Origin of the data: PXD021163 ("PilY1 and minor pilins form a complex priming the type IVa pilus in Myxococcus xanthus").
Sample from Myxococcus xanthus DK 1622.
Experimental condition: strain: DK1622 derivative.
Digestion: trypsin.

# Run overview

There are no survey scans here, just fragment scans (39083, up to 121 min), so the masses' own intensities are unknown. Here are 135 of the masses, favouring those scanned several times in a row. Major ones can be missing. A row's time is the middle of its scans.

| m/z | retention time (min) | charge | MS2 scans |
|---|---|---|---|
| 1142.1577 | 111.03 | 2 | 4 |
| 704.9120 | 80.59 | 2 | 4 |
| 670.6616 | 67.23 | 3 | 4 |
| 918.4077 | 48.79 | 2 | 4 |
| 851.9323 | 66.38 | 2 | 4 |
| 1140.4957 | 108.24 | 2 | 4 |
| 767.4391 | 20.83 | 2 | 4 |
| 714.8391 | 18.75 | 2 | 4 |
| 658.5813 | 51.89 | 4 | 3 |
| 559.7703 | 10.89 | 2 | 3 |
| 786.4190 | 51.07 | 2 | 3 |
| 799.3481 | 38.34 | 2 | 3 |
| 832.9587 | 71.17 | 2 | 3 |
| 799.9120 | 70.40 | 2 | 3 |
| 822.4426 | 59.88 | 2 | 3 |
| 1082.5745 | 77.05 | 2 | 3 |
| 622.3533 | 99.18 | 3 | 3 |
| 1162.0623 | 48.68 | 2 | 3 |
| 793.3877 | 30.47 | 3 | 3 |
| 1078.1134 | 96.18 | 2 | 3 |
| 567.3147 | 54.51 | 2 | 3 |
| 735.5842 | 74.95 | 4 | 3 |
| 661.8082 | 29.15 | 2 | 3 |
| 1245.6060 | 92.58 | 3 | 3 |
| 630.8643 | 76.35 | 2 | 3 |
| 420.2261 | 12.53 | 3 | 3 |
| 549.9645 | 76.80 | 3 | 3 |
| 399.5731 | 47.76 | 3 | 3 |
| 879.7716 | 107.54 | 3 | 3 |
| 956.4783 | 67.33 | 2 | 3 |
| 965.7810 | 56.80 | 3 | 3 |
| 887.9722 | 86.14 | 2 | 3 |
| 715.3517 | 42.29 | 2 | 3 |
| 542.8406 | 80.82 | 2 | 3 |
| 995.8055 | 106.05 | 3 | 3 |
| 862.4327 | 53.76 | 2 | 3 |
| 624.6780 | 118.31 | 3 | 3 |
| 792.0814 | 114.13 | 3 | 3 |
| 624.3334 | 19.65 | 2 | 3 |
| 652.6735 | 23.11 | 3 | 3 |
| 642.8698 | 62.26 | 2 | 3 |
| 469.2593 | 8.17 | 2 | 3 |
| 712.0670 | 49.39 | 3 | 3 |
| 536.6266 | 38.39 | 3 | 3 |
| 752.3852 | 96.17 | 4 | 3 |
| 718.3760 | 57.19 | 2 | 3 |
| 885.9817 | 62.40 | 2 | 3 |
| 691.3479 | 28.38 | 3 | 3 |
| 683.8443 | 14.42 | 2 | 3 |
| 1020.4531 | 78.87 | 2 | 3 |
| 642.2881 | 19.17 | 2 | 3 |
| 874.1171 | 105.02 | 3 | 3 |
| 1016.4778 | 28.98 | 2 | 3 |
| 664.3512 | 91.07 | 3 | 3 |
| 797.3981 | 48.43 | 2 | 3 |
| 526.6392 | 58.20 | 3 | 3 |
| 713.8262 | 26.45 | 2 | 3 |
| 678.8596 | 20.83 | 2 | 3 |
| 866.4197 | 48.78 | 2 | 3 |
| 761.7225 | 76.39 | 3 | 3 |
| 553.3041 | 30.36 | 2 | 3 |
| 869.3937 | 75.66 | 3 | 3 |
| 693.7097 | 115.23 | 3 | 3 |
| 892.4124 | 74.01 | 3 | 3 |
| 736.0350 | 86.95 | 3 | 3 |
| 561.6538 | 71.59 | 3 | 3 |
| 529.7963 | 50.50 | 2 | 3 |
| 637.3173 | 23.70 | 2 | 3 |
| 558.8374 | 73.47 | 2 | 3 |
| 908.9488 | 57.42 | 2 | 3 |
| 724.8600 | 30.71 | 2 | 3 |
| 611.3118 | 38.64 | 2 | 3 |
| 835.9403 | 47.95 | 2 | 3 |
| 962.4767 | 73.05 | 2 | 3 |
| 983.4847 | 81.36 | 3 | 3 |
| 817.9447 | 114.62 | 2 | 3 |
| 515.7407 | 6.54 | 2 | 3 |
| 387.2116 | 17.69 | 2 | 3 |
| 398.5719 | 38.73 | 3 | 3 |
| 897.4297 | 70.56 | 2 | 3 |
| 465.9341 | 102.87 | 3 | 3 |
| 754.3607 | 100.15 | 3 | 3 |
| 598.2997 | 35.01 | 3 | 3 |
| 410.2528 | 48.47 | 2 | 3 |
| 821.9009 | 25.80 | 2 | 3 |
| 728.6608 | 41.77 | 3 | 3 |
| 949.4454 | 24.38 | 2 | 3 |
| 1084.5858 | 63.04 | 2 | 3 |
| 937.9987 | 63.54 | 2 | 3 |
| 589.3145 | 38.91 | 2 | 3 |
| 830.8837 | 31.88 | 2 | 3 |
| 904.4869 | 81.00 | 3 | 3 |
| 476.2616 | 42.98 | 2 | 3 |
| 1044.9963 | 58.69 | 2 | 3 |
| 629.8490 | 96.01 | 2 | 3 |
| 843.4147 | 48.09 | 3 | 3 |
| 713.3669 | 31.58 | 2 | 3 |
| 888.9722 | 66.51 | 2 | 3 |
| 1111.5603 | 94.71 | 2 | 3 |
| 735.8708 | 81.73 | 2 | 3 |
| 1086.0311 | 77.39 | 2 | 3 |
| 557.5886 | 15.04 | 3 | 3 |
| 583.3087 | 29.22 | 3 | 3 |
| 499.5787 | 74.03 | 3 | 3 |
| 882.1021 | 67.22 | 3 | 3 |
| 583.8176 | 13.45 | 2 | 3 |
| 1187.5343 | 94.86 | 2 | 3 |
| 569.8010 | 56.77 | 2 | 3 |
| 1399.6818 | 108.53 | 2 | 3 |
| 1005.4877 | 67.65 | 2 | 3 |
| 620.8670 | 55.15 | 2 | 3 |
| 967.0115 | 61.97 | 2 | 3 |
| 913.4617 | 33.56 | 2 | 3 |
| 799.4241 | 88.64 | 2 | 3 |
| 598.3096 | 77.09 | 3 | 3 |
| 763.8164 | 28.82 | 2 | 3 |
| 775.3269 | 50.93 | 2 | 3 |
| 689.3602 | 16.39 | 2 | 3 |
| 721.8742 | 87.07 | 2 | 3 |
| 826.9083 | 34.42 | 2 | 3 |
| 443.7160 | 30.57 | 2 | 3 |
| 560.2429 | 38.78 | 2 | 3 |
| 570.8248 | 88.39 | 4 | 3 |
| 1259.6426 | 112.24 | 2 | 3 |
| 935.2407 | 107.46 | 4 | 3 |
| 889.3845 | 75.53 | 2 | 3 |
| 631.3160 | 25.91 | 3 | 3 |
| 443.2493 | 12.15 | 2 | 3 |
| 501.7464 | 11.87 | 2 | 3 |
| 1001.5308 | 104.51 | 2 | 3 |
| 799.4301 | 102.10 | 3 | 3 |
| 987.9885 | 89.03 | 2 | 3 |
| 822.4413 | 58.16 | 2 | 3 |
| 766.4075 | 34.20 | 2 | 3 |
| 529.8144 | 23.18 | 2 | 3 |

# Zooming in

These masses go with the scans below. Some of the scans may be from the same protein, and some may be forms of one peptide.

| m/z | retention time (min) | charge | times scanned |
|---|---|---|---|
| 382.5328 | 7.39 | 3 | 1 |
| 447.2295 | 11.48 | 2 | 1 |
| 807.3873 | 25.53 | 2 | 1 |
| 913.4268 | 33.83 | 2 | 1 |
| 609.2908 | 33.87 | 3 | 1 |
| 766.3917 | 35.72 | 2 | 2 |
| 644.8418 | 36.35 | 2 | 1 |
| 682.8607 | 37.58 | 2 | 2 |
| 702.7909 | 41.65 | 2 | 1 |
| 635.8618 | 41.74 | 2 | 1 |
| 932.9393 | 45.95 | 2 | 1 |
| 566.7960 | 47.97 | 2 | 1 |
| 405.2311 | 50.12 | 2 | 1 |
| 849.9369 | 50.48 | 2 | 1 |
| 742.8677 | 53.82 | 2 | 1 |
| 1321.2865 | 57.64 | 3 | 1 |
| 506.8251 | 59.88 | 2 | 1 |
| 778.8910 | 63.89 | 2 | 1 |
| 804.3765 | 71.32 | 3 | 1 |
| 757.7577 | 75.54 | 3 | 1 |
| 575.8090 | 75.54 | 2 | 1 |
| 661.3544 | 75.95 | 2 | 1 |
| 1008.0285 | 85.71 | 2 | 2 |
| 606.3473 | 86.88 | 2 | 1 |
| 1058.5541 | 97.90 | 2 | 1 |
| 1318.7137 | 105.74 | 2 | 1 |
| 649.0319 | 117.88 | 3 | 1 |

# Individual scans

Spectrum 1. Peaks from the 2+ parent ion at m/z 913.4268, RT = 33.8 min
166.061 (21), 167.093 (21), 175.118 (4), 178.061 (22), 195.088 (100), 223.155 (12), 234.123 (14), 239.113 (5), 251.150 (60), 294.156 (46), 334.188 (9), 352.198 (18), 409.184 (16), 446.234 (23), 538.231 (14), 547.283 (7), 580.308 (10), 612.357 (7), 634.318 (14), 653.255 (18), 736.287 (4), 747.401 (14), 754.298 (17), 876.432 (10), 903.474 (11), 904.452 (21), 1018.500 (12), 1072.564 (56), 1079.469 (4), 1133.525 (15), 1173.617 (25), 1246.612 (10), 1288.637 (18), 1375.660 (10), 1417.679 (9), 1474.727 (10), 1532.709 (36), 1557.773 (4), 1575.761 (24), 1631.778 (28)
Putative IDs:
#1 GHVDEDTPVELSTPSSR, probability 90%
Assignments:
167.093	a2
175.118	y1
195.088	b2
294.156	b3
409.184	b4
446.234	y4
538.231	b5
547.283	y5
634.318	y6
653.255	b6
736.287	b7-H2O
747.401	y7
754.298	b7
876.432	y8
1072.564	y10
1079.469	b10
1173.617	y11
1288.637	y12
1417.679	y13
1532.709	y14
1631.778	y15

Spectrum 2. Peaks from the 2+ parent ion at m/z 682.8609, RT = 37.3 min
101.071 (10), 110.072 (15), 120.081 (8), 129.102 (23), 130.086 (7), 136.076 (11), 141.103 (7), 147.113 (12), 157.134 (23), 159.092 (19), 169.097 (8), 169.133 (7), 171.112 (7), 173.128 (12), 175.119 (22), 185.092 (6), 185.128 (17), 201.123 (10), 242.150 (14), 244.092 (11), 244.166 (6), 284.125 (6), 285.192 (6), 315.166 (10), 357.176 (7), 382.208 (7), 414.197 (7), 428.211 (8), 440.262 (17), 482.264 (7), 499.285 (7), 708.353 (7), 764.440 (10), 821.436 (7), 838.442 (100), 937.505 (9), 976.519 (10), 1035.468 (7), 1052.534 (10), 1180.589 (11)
Putative IDs:
#1 ALGADVPTAEPAPR, probability 99%
Assignments:
141.103	int(PA-CO)
157.134	a2
169.097	int(PA)
171.112	int(LG)
175.119	y1
185.128	b2
242.150	b3
244.092	int(GAD)
357.176	int(LGAD)
428.211	b5
440.262	y4
838.442	y8
937.505	y9
1052.534	y10
1180.589	y12

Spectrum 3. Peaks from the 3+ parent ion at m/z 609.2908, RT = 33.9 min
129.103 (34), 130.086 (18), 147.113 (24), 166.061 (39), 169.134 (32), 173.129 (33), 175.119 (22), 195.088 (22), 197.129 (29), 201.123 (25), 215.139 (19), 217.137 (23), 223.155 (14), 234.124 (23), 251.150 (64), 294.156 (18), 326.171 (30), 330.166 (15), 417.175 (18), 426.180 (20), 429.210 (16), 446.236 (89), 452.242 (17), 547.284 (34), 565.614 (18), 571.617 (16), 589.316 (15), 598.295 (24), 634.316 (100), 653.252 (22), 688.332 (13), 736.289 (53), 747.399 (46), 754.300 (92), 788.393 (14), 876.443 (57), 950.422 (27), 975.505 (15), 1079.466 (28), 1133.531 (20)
Same neutral mass as scan 1, in a different charge state and at about the same time. The peaks in common include that scan's b7, b10, y1, y4, y5, y6, y7 and y8.
Putative IDs:
#1 GHVDEDTPVELSTPSSR, probability 99%
Assignments:
169.134	int(PV-CO)
173.129	int(LS-CO)
175.119	y1
195.088	b2
197.129	int(PV)
201.123	int(LS)
294.156	b3
326.171	int(PVE)
330.166	int(ELS)
417.175	b8-H2O 2+
426.180	b8 2+
429.210	y4-NH3
446.236	y4
547.284	y5
634.316	y6
653.252	b6
736.289	b7-H2O
747.399	y7
754.300	b7
876.443	y8
950.422	b9
975.505	y9
1079.466	b10

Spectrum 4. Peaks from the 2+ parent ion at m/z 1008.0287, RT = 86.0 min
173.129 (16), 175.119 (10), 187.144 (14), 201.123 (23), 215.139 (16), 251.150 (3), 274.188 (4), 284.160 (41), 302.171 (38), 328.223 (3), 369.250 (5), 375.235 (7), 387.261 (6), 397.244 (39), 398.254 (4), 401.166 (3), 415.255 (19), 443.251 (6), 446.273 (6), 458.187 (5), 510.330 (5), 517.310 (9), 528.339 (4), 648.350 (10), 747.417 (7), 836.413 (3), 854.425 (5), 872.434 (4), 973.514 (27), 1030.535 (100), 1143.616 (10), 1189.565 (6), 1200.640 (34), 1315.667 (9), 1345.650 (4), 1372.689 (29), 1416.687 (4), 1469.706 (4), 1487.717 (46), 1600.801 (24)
Putative IDs: no reliable match

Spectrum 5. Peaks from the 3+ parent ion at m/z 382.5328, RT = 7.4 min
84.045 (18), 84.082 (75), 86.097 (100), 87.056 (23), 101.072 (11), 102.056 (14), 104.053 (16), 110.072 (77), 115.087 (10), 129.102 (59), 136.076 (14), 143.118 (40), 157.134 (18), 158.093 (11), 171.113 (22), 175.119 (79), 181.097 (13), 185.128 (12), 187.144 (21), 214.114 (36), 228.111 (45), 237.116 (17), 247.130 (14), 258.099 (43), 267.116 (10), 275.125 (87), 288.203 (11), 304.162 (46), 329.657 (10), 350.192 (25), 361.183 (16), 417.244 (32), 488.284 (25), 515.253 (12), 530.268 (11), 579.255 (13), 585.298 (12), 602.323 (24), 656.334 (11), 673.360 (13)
Putative IDs:
#1 HHPTANALER, probability 99%
Assignments:
84.045	imm E-H2O
86.097	imm L/I
87.056	imm N
102.056	imm E
110.072	imm H
157.134	int(AL-CO)
158.093	y1-NH3
175.119	y1
185.128	int(AL)
228.111	b4-H2O 2+
237.116	b4 2+
247.130	a2
275.125	b2
304.162	y2
329.657	b6 2+
417.244	y3
488.284	y4
585.298	y5-NH3
602.323	y5
656.334	y6-NH3
673.360	y6

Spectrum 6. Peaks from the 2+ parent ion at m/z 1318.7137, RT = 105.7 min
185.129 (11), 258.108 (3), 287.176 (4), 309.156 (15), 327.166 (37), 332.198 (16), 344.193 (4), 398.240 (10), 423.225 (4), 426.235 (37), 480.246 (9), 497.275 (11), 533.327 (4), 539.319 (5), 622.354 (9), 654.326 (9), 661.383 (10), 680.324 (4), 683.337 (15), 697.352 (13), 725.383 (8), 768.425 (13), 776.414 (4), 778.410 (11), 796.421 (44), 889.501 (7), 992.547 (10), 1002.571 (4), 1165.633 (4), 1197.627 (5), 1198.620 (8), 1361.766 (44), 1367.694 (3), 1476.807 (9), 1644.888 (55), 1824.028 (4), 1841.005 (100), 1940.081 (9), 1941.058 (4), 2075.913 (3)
Putative IDs: no confident match

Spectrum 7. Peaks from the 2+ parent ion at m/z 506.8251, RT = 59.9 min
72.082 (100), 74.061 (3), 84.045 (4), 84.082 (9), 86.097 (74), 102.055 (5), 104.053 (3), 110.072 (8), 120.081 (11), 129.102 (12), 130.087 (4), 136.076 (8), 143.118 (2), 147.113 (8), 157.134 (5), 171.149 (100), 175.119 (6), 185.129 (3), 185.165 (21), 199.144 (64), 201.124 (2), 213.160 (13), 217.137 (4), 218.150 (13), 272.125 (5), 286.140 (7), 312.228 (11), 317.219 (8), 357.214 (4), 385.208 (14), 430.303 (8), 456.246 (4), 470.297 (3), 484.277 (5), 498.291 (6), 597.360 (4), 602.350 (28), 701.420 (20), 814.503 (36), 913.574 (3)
Putative IDs:
#1 VVLVGDLVAK, probability 99%
Assignments:
72.082	imm V
84.082	imm K-NH3
86.097	imm L/I
129.102	y1-H2O
130.087	y1-NH3
147.113	y1
171.149	a2
185.165	int(VL-CO)
199.144	b2
201.124	y2-NH3
213.160	int(VL)
218.150	y2
272.125	int(VGD)
286.140	int(GDL)
312.228	b3
317.219	y3
385.208	int(LVGD)
430.303	y4
602.350	y6
701.420	y7
814.503	y8
913.574	y9

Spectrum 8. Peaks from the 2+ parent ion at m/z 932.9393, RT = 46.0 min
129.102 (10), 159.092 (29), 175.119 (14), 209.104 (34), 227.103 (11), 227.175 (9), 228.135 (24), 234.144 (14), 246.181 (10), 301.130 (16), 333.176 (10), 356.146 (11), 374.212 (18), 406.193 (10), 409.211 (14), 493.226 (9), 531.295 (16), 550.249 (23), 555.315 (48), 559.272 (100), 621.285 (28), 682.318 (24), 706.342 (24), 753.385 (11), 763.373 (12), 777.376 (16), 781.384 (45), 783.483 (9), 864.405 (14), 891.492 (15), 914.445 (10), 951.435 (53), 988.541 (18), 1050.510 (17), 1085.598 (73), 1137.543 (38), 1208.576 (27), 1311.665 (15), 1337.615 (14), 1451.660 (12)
Putative IDs:
#1 INWNEASVSSGVAGSGDSK, probability 99%
Assignments:
129.102	y1-H2O
159.092	imm W
228.135	b2
234.144	y2
406.193	y4
493.226	y5
550.249	y6
621.285	y7
777.376	y9
864.405	y10
914.445	b8
951.435	y11
1050.510	y12
1137.543	y13
1208.576	y14
1337.615	y15
1451.660	y16
Another precursor seems to contribute: HASLTGDVPPPPAAPPDVK (2+), giving b2 209.104, y2 246.181, y5 555.315, b7 682.318, b8 781.384, y9 891.492, y10 988.541, y11 1085.598, b14 1311.665

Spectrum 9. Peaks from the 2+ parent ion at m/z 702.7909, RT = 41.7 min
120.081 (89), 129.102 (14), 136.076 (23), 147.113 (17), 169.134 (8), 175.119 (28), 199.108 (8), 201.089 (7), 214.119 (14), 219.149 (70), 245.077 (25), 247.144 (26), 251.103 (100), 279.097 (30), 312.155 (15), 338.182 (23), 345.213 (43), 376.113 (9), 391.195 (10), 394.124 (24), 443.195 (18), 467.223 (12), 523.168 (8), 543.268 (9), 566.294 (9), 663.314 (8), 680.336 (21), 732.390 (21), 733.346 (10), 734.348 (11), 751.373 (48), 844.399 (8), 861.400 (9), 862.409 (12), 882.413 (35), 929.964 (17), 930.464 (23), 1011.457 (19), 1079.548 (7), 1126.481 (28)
Putative IDs:
#1 DYDEMANVEYR, probability 99%
Assignments:
136.076	imm Y
175.119	y1
214.119	int(NV)
245.077	int(DE)
251.103	a2
279.097	b2
338.182	y2
376.113	b3-H2O
394.124	b3
467.223	y3
523.168	b4
566.294	y4
663.314	y5-NH3
680.336	y5
734.348	y6-NH3
751.373	y6
882.413	y7
1011.457	y8
1126.481	y9

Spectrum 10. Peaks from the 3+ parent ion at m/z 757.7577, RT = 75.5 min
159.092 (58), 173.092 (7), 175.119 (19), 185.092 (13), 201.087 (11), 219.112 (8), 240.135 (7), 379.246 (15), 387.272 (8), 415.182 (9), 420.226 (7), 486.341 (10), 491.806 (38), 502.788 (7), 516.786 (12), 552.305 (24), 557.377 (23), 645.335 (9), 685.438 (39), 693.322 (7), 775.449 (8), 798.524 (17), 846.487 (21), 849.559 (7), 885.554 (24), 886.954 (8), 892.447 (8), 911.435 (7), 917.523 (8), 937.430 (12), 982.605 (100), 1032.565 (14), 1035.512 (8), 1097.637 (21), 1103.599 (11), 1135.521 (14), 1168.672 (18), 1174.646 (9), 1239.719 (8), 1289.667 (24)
Putative IDs:
#1 KLHPALDAWAADPSIQAVVIR, probability 99%
Assignments:
159.092	imm W
175.119	y1
185.092	int(PS)
379.246	b3
387.272	y3
486.341	y4
491.806	y9 2+
516.786	b9 2+
552.305	b10 2+
557.377	y5
645.335	b12 2+
685.438	y6
775.449	b7
798.524	y7
846.487	b8
885.554	y8
982.605	y9
1032.565	b9
1097.637	y10
1103.599	b10
1168.672	y11
1174.646	b11
1239.719	y12
1289.667	b12

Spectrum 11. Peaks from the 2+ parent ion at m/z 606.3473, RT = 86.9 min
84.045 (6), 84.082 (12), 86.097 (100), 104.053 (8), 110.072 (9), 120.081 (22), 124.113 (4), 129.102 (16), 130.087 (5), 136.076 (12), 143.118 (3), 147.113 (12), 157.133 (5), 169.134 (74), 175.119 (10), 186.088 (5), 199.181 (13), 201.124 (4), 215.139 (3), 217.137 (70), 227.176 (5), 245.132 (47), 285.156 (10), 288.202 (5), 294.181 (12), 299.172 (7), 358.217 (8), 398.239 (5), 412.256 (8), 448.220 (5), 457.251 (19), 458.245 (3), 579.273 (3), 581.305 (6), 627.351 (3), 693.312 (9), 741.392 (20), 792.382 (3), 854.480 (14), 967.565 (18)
Putative IDs:
#1 LMLINAVYFK, probability 99%
Assignments:
84.082	imm K-NH3
86.097	imm L/I
104.053	imm M
120.081	imm F
129.102	y1-H2O
130.087	y1-NH3
136.076	imm Y
147.113	y1
186.088	int(NA)
199.181	int(LI-CO)
217.137	a2
227.176	int(LI)
245.132	b2
285.156	int(NAV)
294.181	y2
299.172	int(INA)
358.217	b3
398.239	int(INAV)
412.256	int(LINA)
448.220	int(NAVY)
457.251	y3
627.351	y5
741.392	y6
854.480	y7
967.565	y8

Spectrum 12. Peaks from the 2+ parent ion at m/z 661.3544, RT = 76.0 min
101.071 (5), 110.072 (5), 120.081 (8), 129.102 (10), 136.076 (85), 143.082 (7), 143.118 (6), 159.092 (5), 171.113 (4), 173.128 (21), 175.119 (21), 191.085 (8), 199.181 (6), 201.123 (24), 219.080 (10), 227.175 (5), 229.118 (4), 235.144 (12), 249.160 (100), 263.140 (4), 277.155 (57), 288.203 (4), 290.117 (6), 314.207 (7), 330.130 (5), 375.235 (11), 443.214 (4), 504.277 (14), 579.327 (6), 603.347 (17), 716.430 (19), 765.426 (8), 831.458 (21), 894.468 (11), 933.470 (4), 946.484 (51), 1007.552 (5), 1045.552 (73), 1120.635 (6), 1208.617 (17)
Putative IDs:
#1 IYVDDLVESIR, probability 99%
Assignments:
136.076	imm Y
175.119	y1
229.118	int(DL)
235.144	int(YV-CO)
249.160	a2
263.140	int(YV)
277.155	b2
288.203	y2
330.130	int(VDD)
375.235	y3
443.214	int(VDDL)
504.277	y4
603.347	y5
716.430	y6
831.458	y7
946.484	y8
1045.552	y9
1208.617	y10
Another precursor seems to contribute: TVLLESVGALYR (2+), giving b2 201.123, b3 314.207, y5 579.327, y7 765.426, y8 894.468, y9 1007.552, y10 1120.635

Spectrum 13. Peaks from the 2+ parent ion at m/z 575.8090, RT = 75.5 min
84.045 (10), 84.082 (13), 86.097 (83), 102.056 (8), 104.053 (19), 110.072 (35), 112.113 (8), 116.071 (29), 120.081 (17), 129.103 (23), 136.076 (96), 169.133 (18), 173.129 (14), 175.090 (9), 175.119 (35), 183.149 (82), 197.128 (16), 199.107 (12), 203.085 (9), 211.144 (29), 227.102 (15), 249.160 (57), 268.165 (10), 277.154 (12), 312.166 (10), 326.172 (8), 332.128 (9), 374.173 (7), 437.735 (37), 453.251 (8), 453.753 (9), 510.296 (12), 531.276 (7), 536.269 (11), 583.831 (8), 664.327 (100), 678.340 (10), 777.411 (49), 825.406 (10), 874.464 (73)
Putative IDs:
#1 YLPLGAMVMR, probability 99%
Assignments:
86.097	imm L/I
104.053	imm M
136.076	imm Y
175.090	int(AM-CO)
175.119	y1
183.149	int(LP-CO)
203.085	int(AM)
211.144	int(LP)
249.160	a2
268.165	int(PLG)
277.154	b2
437.735	y8 2+
536.269	y4
664.327	y6
777.411	y7
874.464	y8

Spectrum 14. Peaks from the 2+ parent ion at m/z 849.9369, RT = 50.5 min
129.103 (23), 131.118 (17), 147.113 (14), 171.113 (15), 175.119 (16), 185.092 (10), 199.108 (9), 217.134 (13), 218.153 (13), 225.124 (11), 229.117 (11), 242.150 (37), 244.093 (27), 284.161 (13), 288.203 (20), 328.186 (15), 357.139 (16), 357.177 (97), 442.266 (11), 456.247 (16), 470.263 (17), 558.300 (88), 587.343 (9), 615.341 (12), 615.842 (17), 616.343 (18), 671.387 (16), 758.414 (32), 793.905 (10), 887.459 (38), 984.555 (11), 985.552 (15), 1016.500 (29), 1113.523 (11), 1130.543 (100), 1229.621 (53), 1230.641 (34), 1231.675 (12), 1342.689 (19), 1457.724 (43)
Putative IDs:
#1 IQDLVNEESLPNATR, probability 99%
Assignments:
175.119	y1
225.124	b2-NH3
229.117	int(DL)
242.150	b2
244.093	int(QD)
328.186	int(DLV)
357.177	b3
442.266	a4
456.247	int(QDLV)
470.263	b4
558.300	y5
671.387	y6
758.414	y7
887.459	y8
1016.500	y9
1113.523	y10-NH3
1130.543	y10
1229.621	y11
1342.689	y12
1457.724	y13

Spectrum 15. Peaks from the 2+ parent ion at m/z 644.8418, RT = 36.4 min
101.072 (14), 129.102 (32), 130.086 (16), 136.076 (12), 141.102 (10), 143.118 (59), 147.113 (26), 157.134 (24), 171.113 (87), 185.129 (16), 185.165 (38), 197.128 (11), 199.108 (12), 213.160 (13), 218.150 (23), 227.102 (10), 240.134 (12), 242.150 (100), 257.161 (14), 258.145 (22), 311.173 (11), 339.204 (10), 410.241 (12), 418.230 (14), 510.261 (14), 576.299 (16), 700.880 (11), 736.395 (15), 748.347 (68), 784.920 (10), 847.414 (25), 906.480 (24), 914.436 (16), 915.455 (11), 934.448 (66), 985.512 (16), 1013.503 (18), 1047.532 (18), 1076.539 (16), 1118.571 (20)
Putative IDs:
#1 AVALSVGDASAEAK, probability 99%
Assignments:
129.102	y1-H2O
130.086	y1-NH3
143.118	a2
147.113	y1
157.134	int(AL-CO)
171.113	b2
185.129	int(AL)
218.150	y2
242.150	b3
418.230	y4
576.299	y6
748.347	y8
847.414	y9
934.448	y10
1047.532	y11
1118.571	y12

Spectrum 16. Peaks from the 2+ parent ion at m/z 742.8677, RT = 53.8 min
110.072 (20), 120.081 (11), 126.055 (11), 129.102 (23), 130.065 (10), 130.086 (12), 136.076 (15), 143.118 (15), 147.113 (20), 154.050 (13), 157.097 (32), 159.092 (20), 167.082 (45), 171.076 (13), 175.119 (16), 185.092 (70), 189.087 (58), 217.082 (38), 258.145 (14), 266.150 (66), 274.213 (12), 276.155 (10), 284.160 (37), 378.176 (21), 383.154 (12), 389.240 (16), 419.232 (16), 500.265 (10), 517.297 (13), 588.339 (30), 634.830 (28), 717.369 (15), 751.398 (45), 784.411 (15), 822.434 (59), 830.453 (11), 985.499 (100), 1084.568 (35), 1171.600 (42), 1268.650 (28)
Putative IDs:
#1 SEPSVYAYAQLEK, probability 99%
Assignments:
129.102	y1-H2O
130.086	y1-NH3
136.076	imm Y
147.113	y1
157.097	int(PS-CO)
167.082	int(PS-H2O)
185.092	int(PS)
189.087	a2
217.082	b2
258.145	y2-H2O
266.150	int(PSV-H2O)
276.155	y2
284.160	int(PSV)
383.154	b4-H2O
389.240	y3
517.297	y4
588.339	y5
634.830	y11 2+
751.398	y6
822.434	y7
985.499	y8
1084.568	y9
1171.600	y10
1268.650	y11

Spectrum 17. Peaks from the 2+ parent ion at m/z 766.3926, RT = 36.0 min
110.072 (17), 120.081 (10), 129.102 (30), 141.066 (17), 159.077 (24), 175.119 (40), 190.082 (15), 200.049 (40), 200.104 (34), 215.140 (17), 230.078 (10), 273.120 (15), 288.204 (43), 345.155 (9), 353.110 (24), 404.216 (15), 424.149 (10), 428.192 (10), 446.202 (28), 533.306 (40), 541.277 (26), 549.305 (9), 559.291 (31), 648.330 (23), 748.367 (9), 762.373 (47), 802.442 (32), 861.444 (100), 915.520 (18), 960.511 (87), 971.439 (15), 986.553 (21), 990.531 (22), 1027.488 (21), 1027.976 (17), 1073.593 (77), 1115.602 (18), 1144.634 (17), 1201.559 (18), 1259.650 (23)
Putative IDs: no reliable match

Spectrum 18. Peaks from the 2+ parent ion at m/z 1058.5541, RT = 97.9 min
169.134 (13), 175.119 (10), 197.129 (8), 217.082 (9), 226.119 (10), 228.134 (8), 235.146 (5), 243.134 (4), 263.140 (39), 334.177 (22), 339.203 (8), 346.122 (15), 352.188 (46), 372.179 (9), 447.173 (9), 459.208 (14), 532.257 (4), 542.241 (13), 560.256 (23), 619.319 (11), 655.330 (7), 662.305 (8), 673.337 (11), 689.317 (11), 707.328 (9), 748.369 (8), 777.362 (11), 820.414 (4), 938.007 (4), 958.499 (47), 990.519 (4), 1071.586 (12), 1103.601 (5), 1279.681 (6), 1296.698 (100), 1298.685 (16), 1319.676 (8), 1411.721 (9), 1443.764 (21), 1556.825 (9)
Putative IDs:
#1 ITSEELFPQLPLEQGTWK, probability 90%
Assignments:
197.129	b2-H2O
217.082	int(SE)
226.119	int(PQ)
243.134	int(EL)
339.203	int(PQL)
346.122	int(SEE)
372.179	int(EEL)
447.173	int(TSEE)
459.208	int(SEEL)
542.241	b5-H2O
560.256	b5
619.319	y5
655.330	b6-H2O
673.337	b6
748.369	y6
820.414	b7
958.499	y8
1071.586	y9
1279.681	y11-NH3
1296.698	y11
1443.764	y12
1556.825	y13

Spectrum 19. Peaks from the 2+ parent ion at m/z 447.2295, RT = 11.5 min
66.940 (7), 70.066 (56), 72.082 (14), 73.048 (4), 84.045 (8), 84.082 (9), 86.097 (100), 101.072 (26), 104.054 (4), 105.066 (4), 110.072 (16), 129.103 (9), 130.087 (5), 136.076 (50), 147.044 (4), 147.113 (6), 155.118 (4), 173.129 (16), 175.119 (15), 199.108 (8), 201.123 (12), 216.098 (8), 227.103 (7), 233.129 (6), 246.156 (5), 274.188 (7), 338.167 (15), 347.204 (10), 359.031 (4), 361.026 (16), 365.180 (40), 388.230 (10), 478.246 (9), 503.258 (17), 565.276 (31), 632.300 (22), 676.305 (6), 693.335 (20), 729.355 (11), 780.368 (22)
Putative IDs:
#1 LSQSMTAR, probability 99%
Assignments:
84.045	imm Q-NH3
86.097	imm L/I
101.072	imm Q
104.054	imm M
173.129	a2
175.119	y1
201.123	b2
216.098	int(SQ)
246.156	y2
338.167	y6-H2O 2+
347.204	y3
478.246	y4
565.276	y5
676.305	y6-NH3
693.335	y6
780.368	y7

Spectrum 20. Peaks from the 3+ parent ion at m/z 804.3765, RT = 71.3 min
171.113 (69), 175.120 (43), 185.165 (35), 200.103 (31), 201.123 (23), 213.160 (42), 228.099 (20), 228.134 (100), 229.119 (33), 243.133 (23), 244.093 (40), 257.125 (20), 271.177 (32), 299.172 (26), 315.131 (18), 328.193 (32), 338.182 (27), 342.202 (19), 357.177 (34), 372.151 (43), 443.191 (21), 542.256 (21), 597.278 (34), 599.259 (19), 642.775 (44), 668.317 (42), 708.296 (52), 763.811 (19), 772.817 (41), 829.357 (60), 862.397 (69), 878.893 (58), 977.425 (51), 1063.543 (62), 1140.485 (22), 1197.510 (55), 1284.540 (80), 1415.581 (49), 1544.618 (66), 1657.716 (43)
Putative IDs:
#1 VAGAQDIVIEMSGYDGHAC(cam)VYR, probability 99%
Assignments:
171.113	b2
175.120	y1
185.165	int(IV-CO)
200.103	int(AQ)
201.123	int(DI-CO)
213.160	int(IV)
228.134	b3
229.119	int(DI)
243.133	int(IE)
244.093	int(QD)
257.125	int(GAQ)
271.177	a4
299.172	b4
315.131	int(AQD)
338.182	y2
342.202	int(VIE)
357.177	int(QDI)
372.151	int(GAQD)
542.256	b6
597.278	y4
599.259	y10 2+
642.775	y11 2+
668.317	y5
708.296	y12 2+
763.811	y13-H2O 2+
772.817	y13 2+
829.357	y14 2+
862.397	y7
878.893	y15 2+
977.425	y8
1140.485	y9
1197.510	y10
1284.540	y11
1415.581	y12
1544.618	y13
1657.716	y14

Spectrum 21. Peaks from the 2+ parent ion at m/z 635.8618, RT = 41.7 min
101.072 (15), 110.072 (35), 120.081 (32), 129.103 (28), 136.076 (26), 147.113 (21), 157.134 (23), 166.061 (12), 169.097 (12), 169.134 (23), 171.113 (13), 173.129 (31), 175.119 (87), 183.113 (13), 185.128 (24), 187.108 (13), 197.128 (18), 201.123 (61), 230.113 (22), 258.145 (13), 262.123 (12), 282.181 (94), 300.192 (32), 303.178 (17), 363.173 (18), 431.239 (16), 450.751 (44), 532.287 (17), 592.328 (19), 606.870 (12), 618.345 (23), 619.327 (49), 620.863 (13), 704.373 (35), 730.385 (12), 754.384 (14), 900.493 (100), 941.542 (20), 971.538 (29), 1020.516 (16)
Putative IDs:
#1 LSVAPVTATHFK, probability 99%
Assignments:
110.072	imm H
120.081	imm F
129.103	y1-H2O
147.113	y1
169.097	int(AP)
169.134	int(PV-CO)
171.113	int(VA)
173.129	a2
183.113	b2-H2O
187.108	int(SV)
197.128	int(PV)
201.123	b2
258.145	int(SVA)
282.181	b3-H2O
300.192	b3
431.239	y3
450.751	y8 2+
532.287	y4
704.373	y6
900.493	y8
971.538	y9

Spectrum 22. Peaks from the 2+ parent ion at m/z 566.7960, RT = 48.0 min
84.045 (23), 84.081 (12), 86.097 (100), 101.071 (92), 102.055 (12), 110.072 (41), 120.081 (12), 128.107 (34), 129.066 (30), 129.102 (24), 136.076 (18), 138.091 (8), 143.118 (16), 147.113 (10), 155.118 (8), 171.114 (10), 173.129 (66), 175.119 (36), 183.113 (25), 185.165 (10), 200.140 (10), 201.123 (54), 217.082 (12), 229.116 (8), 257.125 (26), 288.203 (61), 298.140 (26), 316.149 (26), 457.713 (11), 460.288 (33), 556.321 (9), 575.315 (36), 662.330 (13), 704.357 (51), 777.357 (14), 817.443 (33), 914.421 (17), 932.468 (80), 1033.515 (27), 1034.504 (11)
Putative IDs:
#1 VTDLEDALTR, probability 99%
Assignments:
84.045	imm E-H2O
86.097	imm L/I
102.055	imm E
173.129	a2
175.119	y1
183.113	b2-H2O
201.123	b2
217.082	int(TD)
298.140	b3-H2O
316.149	b3
460.288	y4
575.315	y5
704.357	y6
817.443	y7
932.468	y8
1033.515	y9
Another precursor seems to contribute: GAQVGLTGVHDAGMDLR (3+), giving b2 129.066, b3 257.125, y2 288.203, y6 662.330, y7 777.357, y8 914.421

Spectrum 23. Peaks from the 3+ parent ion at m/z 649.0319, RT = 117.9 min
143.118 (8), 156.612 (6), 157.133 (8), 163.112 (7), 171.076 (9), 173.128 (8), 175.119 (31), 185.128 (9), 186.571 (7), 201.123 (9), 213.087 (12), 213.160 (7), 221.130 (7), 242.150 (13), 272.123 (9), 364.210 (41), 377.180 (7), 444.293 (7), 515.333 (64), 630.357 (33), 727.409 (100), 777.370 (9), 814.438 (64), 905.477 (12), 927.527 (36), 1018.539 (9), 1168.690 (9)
Putative IDs:
#1 STTFQVLAGLLSPDAGLVR, probability 99%
Assignments:
157.133	int(LA-CO)
171.076	b2-H2O
173.128	int(LS-CO)
175.119	y1
185.128	int(LA)
201.123	int(LS)
213.087	int(PD)
213.160	int(VL)
242.150	int(LAG)
272.123	b3-H2O
364.210	y7 2+
377.180	int(TFQ)
444.293	y4
515.333	y5
630.357	y6
727.409	y7
814.438	y8
905.477	b9
927.527	y9
1018.539	b10
1168.690	y12

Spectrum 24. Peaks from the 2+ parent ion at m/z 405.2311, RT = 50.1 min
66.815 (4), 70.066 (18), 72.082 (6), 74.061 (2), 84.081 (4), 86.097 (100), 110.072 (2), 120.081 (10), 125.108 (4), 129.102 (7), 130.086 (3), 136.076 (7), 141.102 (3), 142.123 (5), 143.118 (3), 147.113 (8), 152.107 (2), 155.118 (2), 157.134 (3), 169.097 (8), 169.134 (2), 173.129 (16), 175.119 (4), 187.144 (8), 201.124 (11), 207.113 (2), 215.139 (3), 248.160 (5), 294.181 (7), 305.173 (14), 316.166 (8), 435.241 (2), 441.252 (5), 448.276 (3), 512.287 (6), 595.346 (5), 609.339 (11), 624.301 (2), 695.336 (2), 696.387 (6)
Putative IDs:
#1 LSPAFFK, probability 99%
Assignments:
70.066	imm P
84.081	imm K-NH3
86.097	imm L/I
120.081	imm F
129.102	y1-H2O
130.086	y1-NH3
141.102	int(PA-CO)
147.113	y1
169.097	int(PA)
173.129	a2
201.124	b2
294.181	y2
305.173	y5 2+
316.166	int(PAF)
441.252	y3
512.287	y4
609.339	y5

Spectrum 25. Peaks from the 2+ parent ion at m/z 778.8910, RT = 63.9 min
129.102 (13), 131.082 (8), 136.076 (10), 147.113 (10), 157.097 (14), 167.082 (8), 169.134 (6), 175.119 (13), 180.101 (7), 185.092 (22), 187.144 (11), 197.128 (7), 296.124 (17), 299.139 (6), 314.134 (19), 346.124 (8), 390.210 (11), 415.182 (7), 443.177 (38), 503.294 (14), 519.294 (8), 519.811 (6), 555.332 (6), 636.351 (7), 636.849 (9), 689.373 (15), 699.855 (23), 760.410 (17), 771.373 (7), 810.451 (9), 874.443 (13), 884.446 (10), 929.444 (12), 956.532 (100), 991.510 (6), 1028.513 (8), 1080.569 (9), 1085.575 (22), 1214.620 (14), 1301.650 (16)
Putative IDs:
#1 SAPSEEPVAWLSQR, probability 99%
Assignments:
131.082	a2
157.097	int(PS-CO)
167.082	int(PS-H2O)
169.134	int(PV-CO)
175.119	y1
185.092	int(PS)
197.128	int(PV)
296.124	int(PSE-H2O)
314.134	int(PSE)
346.124	int(SEE)
390.210	y3
443.177	int(PSEE)
503.294	y4
689.373	y5
699.855	y12 2+
760.410	y6
956.532	y8
1085.575	y9
1214.620	y10
1301.650	y11
Another precursor seems to contribute: ERPETASLPVILVSAHDSSVAR (3+), giving y7 771.373, b8 884.446, y9 929.444, y10 1028.513, b10 1080.569

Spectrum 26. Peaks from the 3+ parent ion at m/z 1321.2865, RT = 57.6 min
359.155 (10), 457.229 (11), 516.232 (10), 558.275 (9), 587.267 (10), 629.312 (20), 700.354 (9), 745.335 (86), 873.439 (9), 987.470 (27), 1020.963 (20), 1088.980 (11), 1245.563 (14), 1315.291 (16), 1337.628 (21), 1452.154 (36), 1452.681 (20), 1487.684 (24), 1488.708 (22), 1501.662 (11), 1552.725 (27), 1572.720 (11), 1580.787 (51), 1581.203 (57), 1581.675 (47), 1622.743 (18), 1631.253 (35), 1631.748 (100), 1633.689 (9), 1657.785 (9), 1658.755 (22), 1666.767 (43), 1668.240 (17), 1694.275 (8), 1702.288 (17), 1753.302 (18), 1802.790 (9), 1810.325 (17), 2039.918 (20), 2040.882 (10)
Putative IDs: unassigned

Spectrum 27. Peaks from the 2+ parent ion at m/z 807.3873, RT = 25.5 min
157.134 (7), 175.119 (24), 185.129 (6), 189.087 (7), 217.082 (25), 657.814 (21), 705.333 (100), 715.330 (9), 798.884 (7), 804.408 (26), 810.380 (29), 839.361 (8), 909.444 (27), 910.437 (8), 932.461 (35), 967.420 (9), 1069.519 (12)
Putative IDs:
#1 ALDGTSHQVPTMSGGR, probability 90%
Assignments:
157.134	a2
175.119	y1
185.129	b2
189.087	int(TS)
657.814	y13 2+
705.333	y7
715.330	y14 2+
798.884	precursor-NH3 2+
804.408	y8
810.380	b8
909.444	b9
932.461	y9
1069.519	y10

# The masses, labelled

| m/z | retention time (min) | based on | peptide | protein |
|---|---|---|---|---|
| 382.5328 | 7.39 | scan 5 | HHPTANALER | Serpin (Serine proteinase inhibitor) family protein (Q1D4H2) |
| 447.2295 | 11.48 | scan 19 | LSQSMTAR | 3-hydroxyisobutyryl-CoA hydrolase (Q1D8V8) |
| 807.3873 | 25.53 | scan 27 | ALDGTSHQVPTMSGGR | Serpin (Serine proteinase inhibitor) family protein (Q1D4H2) |
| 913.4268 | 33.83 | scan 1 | GHVDEDTPVELSTPSSR | ActC (Q1D7F7) |
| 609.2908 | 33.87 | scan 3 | GHVDEDTPVELSTPSSR | ActC (Q1D7F7) |
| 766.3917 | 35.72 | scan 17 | no label | - |
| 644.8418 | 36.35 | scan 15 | AVALSVGDASAEAK | 3-hydroxyisobutyryl-CoA hydrolase (Q1D8V8) |
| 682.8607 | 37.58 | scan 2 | ALGADVPTAEPAPR | Daunorubicin resistance ABC transporter, ATP-binding subunit (Q1D1K5) |
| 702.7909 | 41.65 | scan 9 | DYDEMANVEYR | 3-hydroxyisobutyryl-CoA hydrolase (Q1D8V8) |
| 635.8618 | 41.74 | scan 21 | LSVAPVTATHFK | EVE domain-containing protein (Q1D7F1) |
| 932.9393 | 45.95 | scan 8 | INWNEASVSSGVAGSGDSK | TIGR02265 family protein (Q1DCC1) |
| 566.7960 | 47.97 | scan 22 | VTDLEDALTR | ActC (Q1D7F7) |
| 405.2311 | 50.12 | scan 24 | LSPAFFK | Serpin (Serine proteinase inhibitor) family protein (Q1D4H2) |
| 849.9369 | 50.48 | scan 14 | IQDLVNEESLPNATR | Serpin (Serine proteinase inhibitor) family protein (Q1D4H2) |
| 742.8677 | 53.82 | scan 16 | SEPSVYAYAQLEK | EVE domain-containing protein (Q1D7F1) |
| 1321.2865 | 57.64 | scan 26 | no label | - |
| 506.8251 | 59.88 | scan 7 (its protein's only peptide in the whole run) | VVLVGDLVAK | Bis(5'-nucleosyl)-tetraphosphatase, symmetrical (Q1CWE7) (rests on one peptide) |
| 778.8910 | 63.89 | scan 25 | SAPSEEPVAWLSQR | ActC (Q1D7F7) |
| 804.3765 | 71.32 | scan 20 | VAGAQDIVIEMSGYDGHAC(cam)VYR | TIGR02265 family protein (Q1DCC1) |
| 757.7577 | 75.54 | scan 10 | KLHPALDAWAADPSIQAVVIR | 3-hydroxyisobutyryl-CoA hydrolase (Q1D8V8) |
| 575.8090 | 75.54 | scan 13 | YLPLGAMVMR | ActC (Q1D7F7) |
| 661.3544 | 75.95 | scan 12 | IYVDDLVESIR | ActC (Q1D7F7) |
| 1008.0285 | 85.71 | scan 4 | no label | - |
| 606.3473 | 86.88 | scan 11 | LMLINAVYFK | Serpin (Serine proteinase inhibitor) family protein (Q1D4H2) |
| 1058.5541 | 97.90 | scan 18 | ITSEELFPQLPLEQGTWK | TIGR02265 family protein (Q1DCC1) |
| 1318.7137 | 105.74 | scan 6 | no label | - |
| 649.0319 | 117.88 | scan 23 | STTFQVLAGLLSPDAGLVR | Daunorubicin resistance ABC transporter, ATP-binding subunit (Q1D1K5) |

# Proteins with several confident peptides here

- Scans 1, 3, 12, 13, 22 and 25: 5 peptides of ActC (MXAN_3215, Q1D7F7). These scans cover residues 48-57, 103-119, 128-137, 170-180 and 199-212 of its 437 residues.
- Scans 2 and 23: 2 peptides of Daunorubicin resistance ABC transporter, ATP-binding subunit (MXAN_5317, Q1D1K5). These scans cover residues 54-72 and 314-327 of its 330 residues.
- Scans 5, 11, 14, 24 and 27: 5 peptides of Serpin (Serine proteinase inhibitor) family protein (MXAN_4276, Q1D4H2). These scans cover residues 130-139, 215-239, 258-273 and 313-319 of its 436 residues.
- Scans 8, 18 and 20: 3 peptides of TIGR02265 family protein (MXAN_1445, Q1DCC1). These scans cover residues 58-75 and 156-196 of its 207 residues.
- Scans 9, 10, 15 and 19: 4 peptides of 3-hydroxyisobutyryl-CoA hydrolase (MXAN_2698, Q1D8V8). These scans cover residues 34-54, 69-82 and 291-309 of its 360 residues.
- Scans 16 and 21: 2 peptides of EVE domain-containing protein (MXAN_3223, Q1D7F1). These scans cover residues 11-23 and 119-130 of its 142 residues.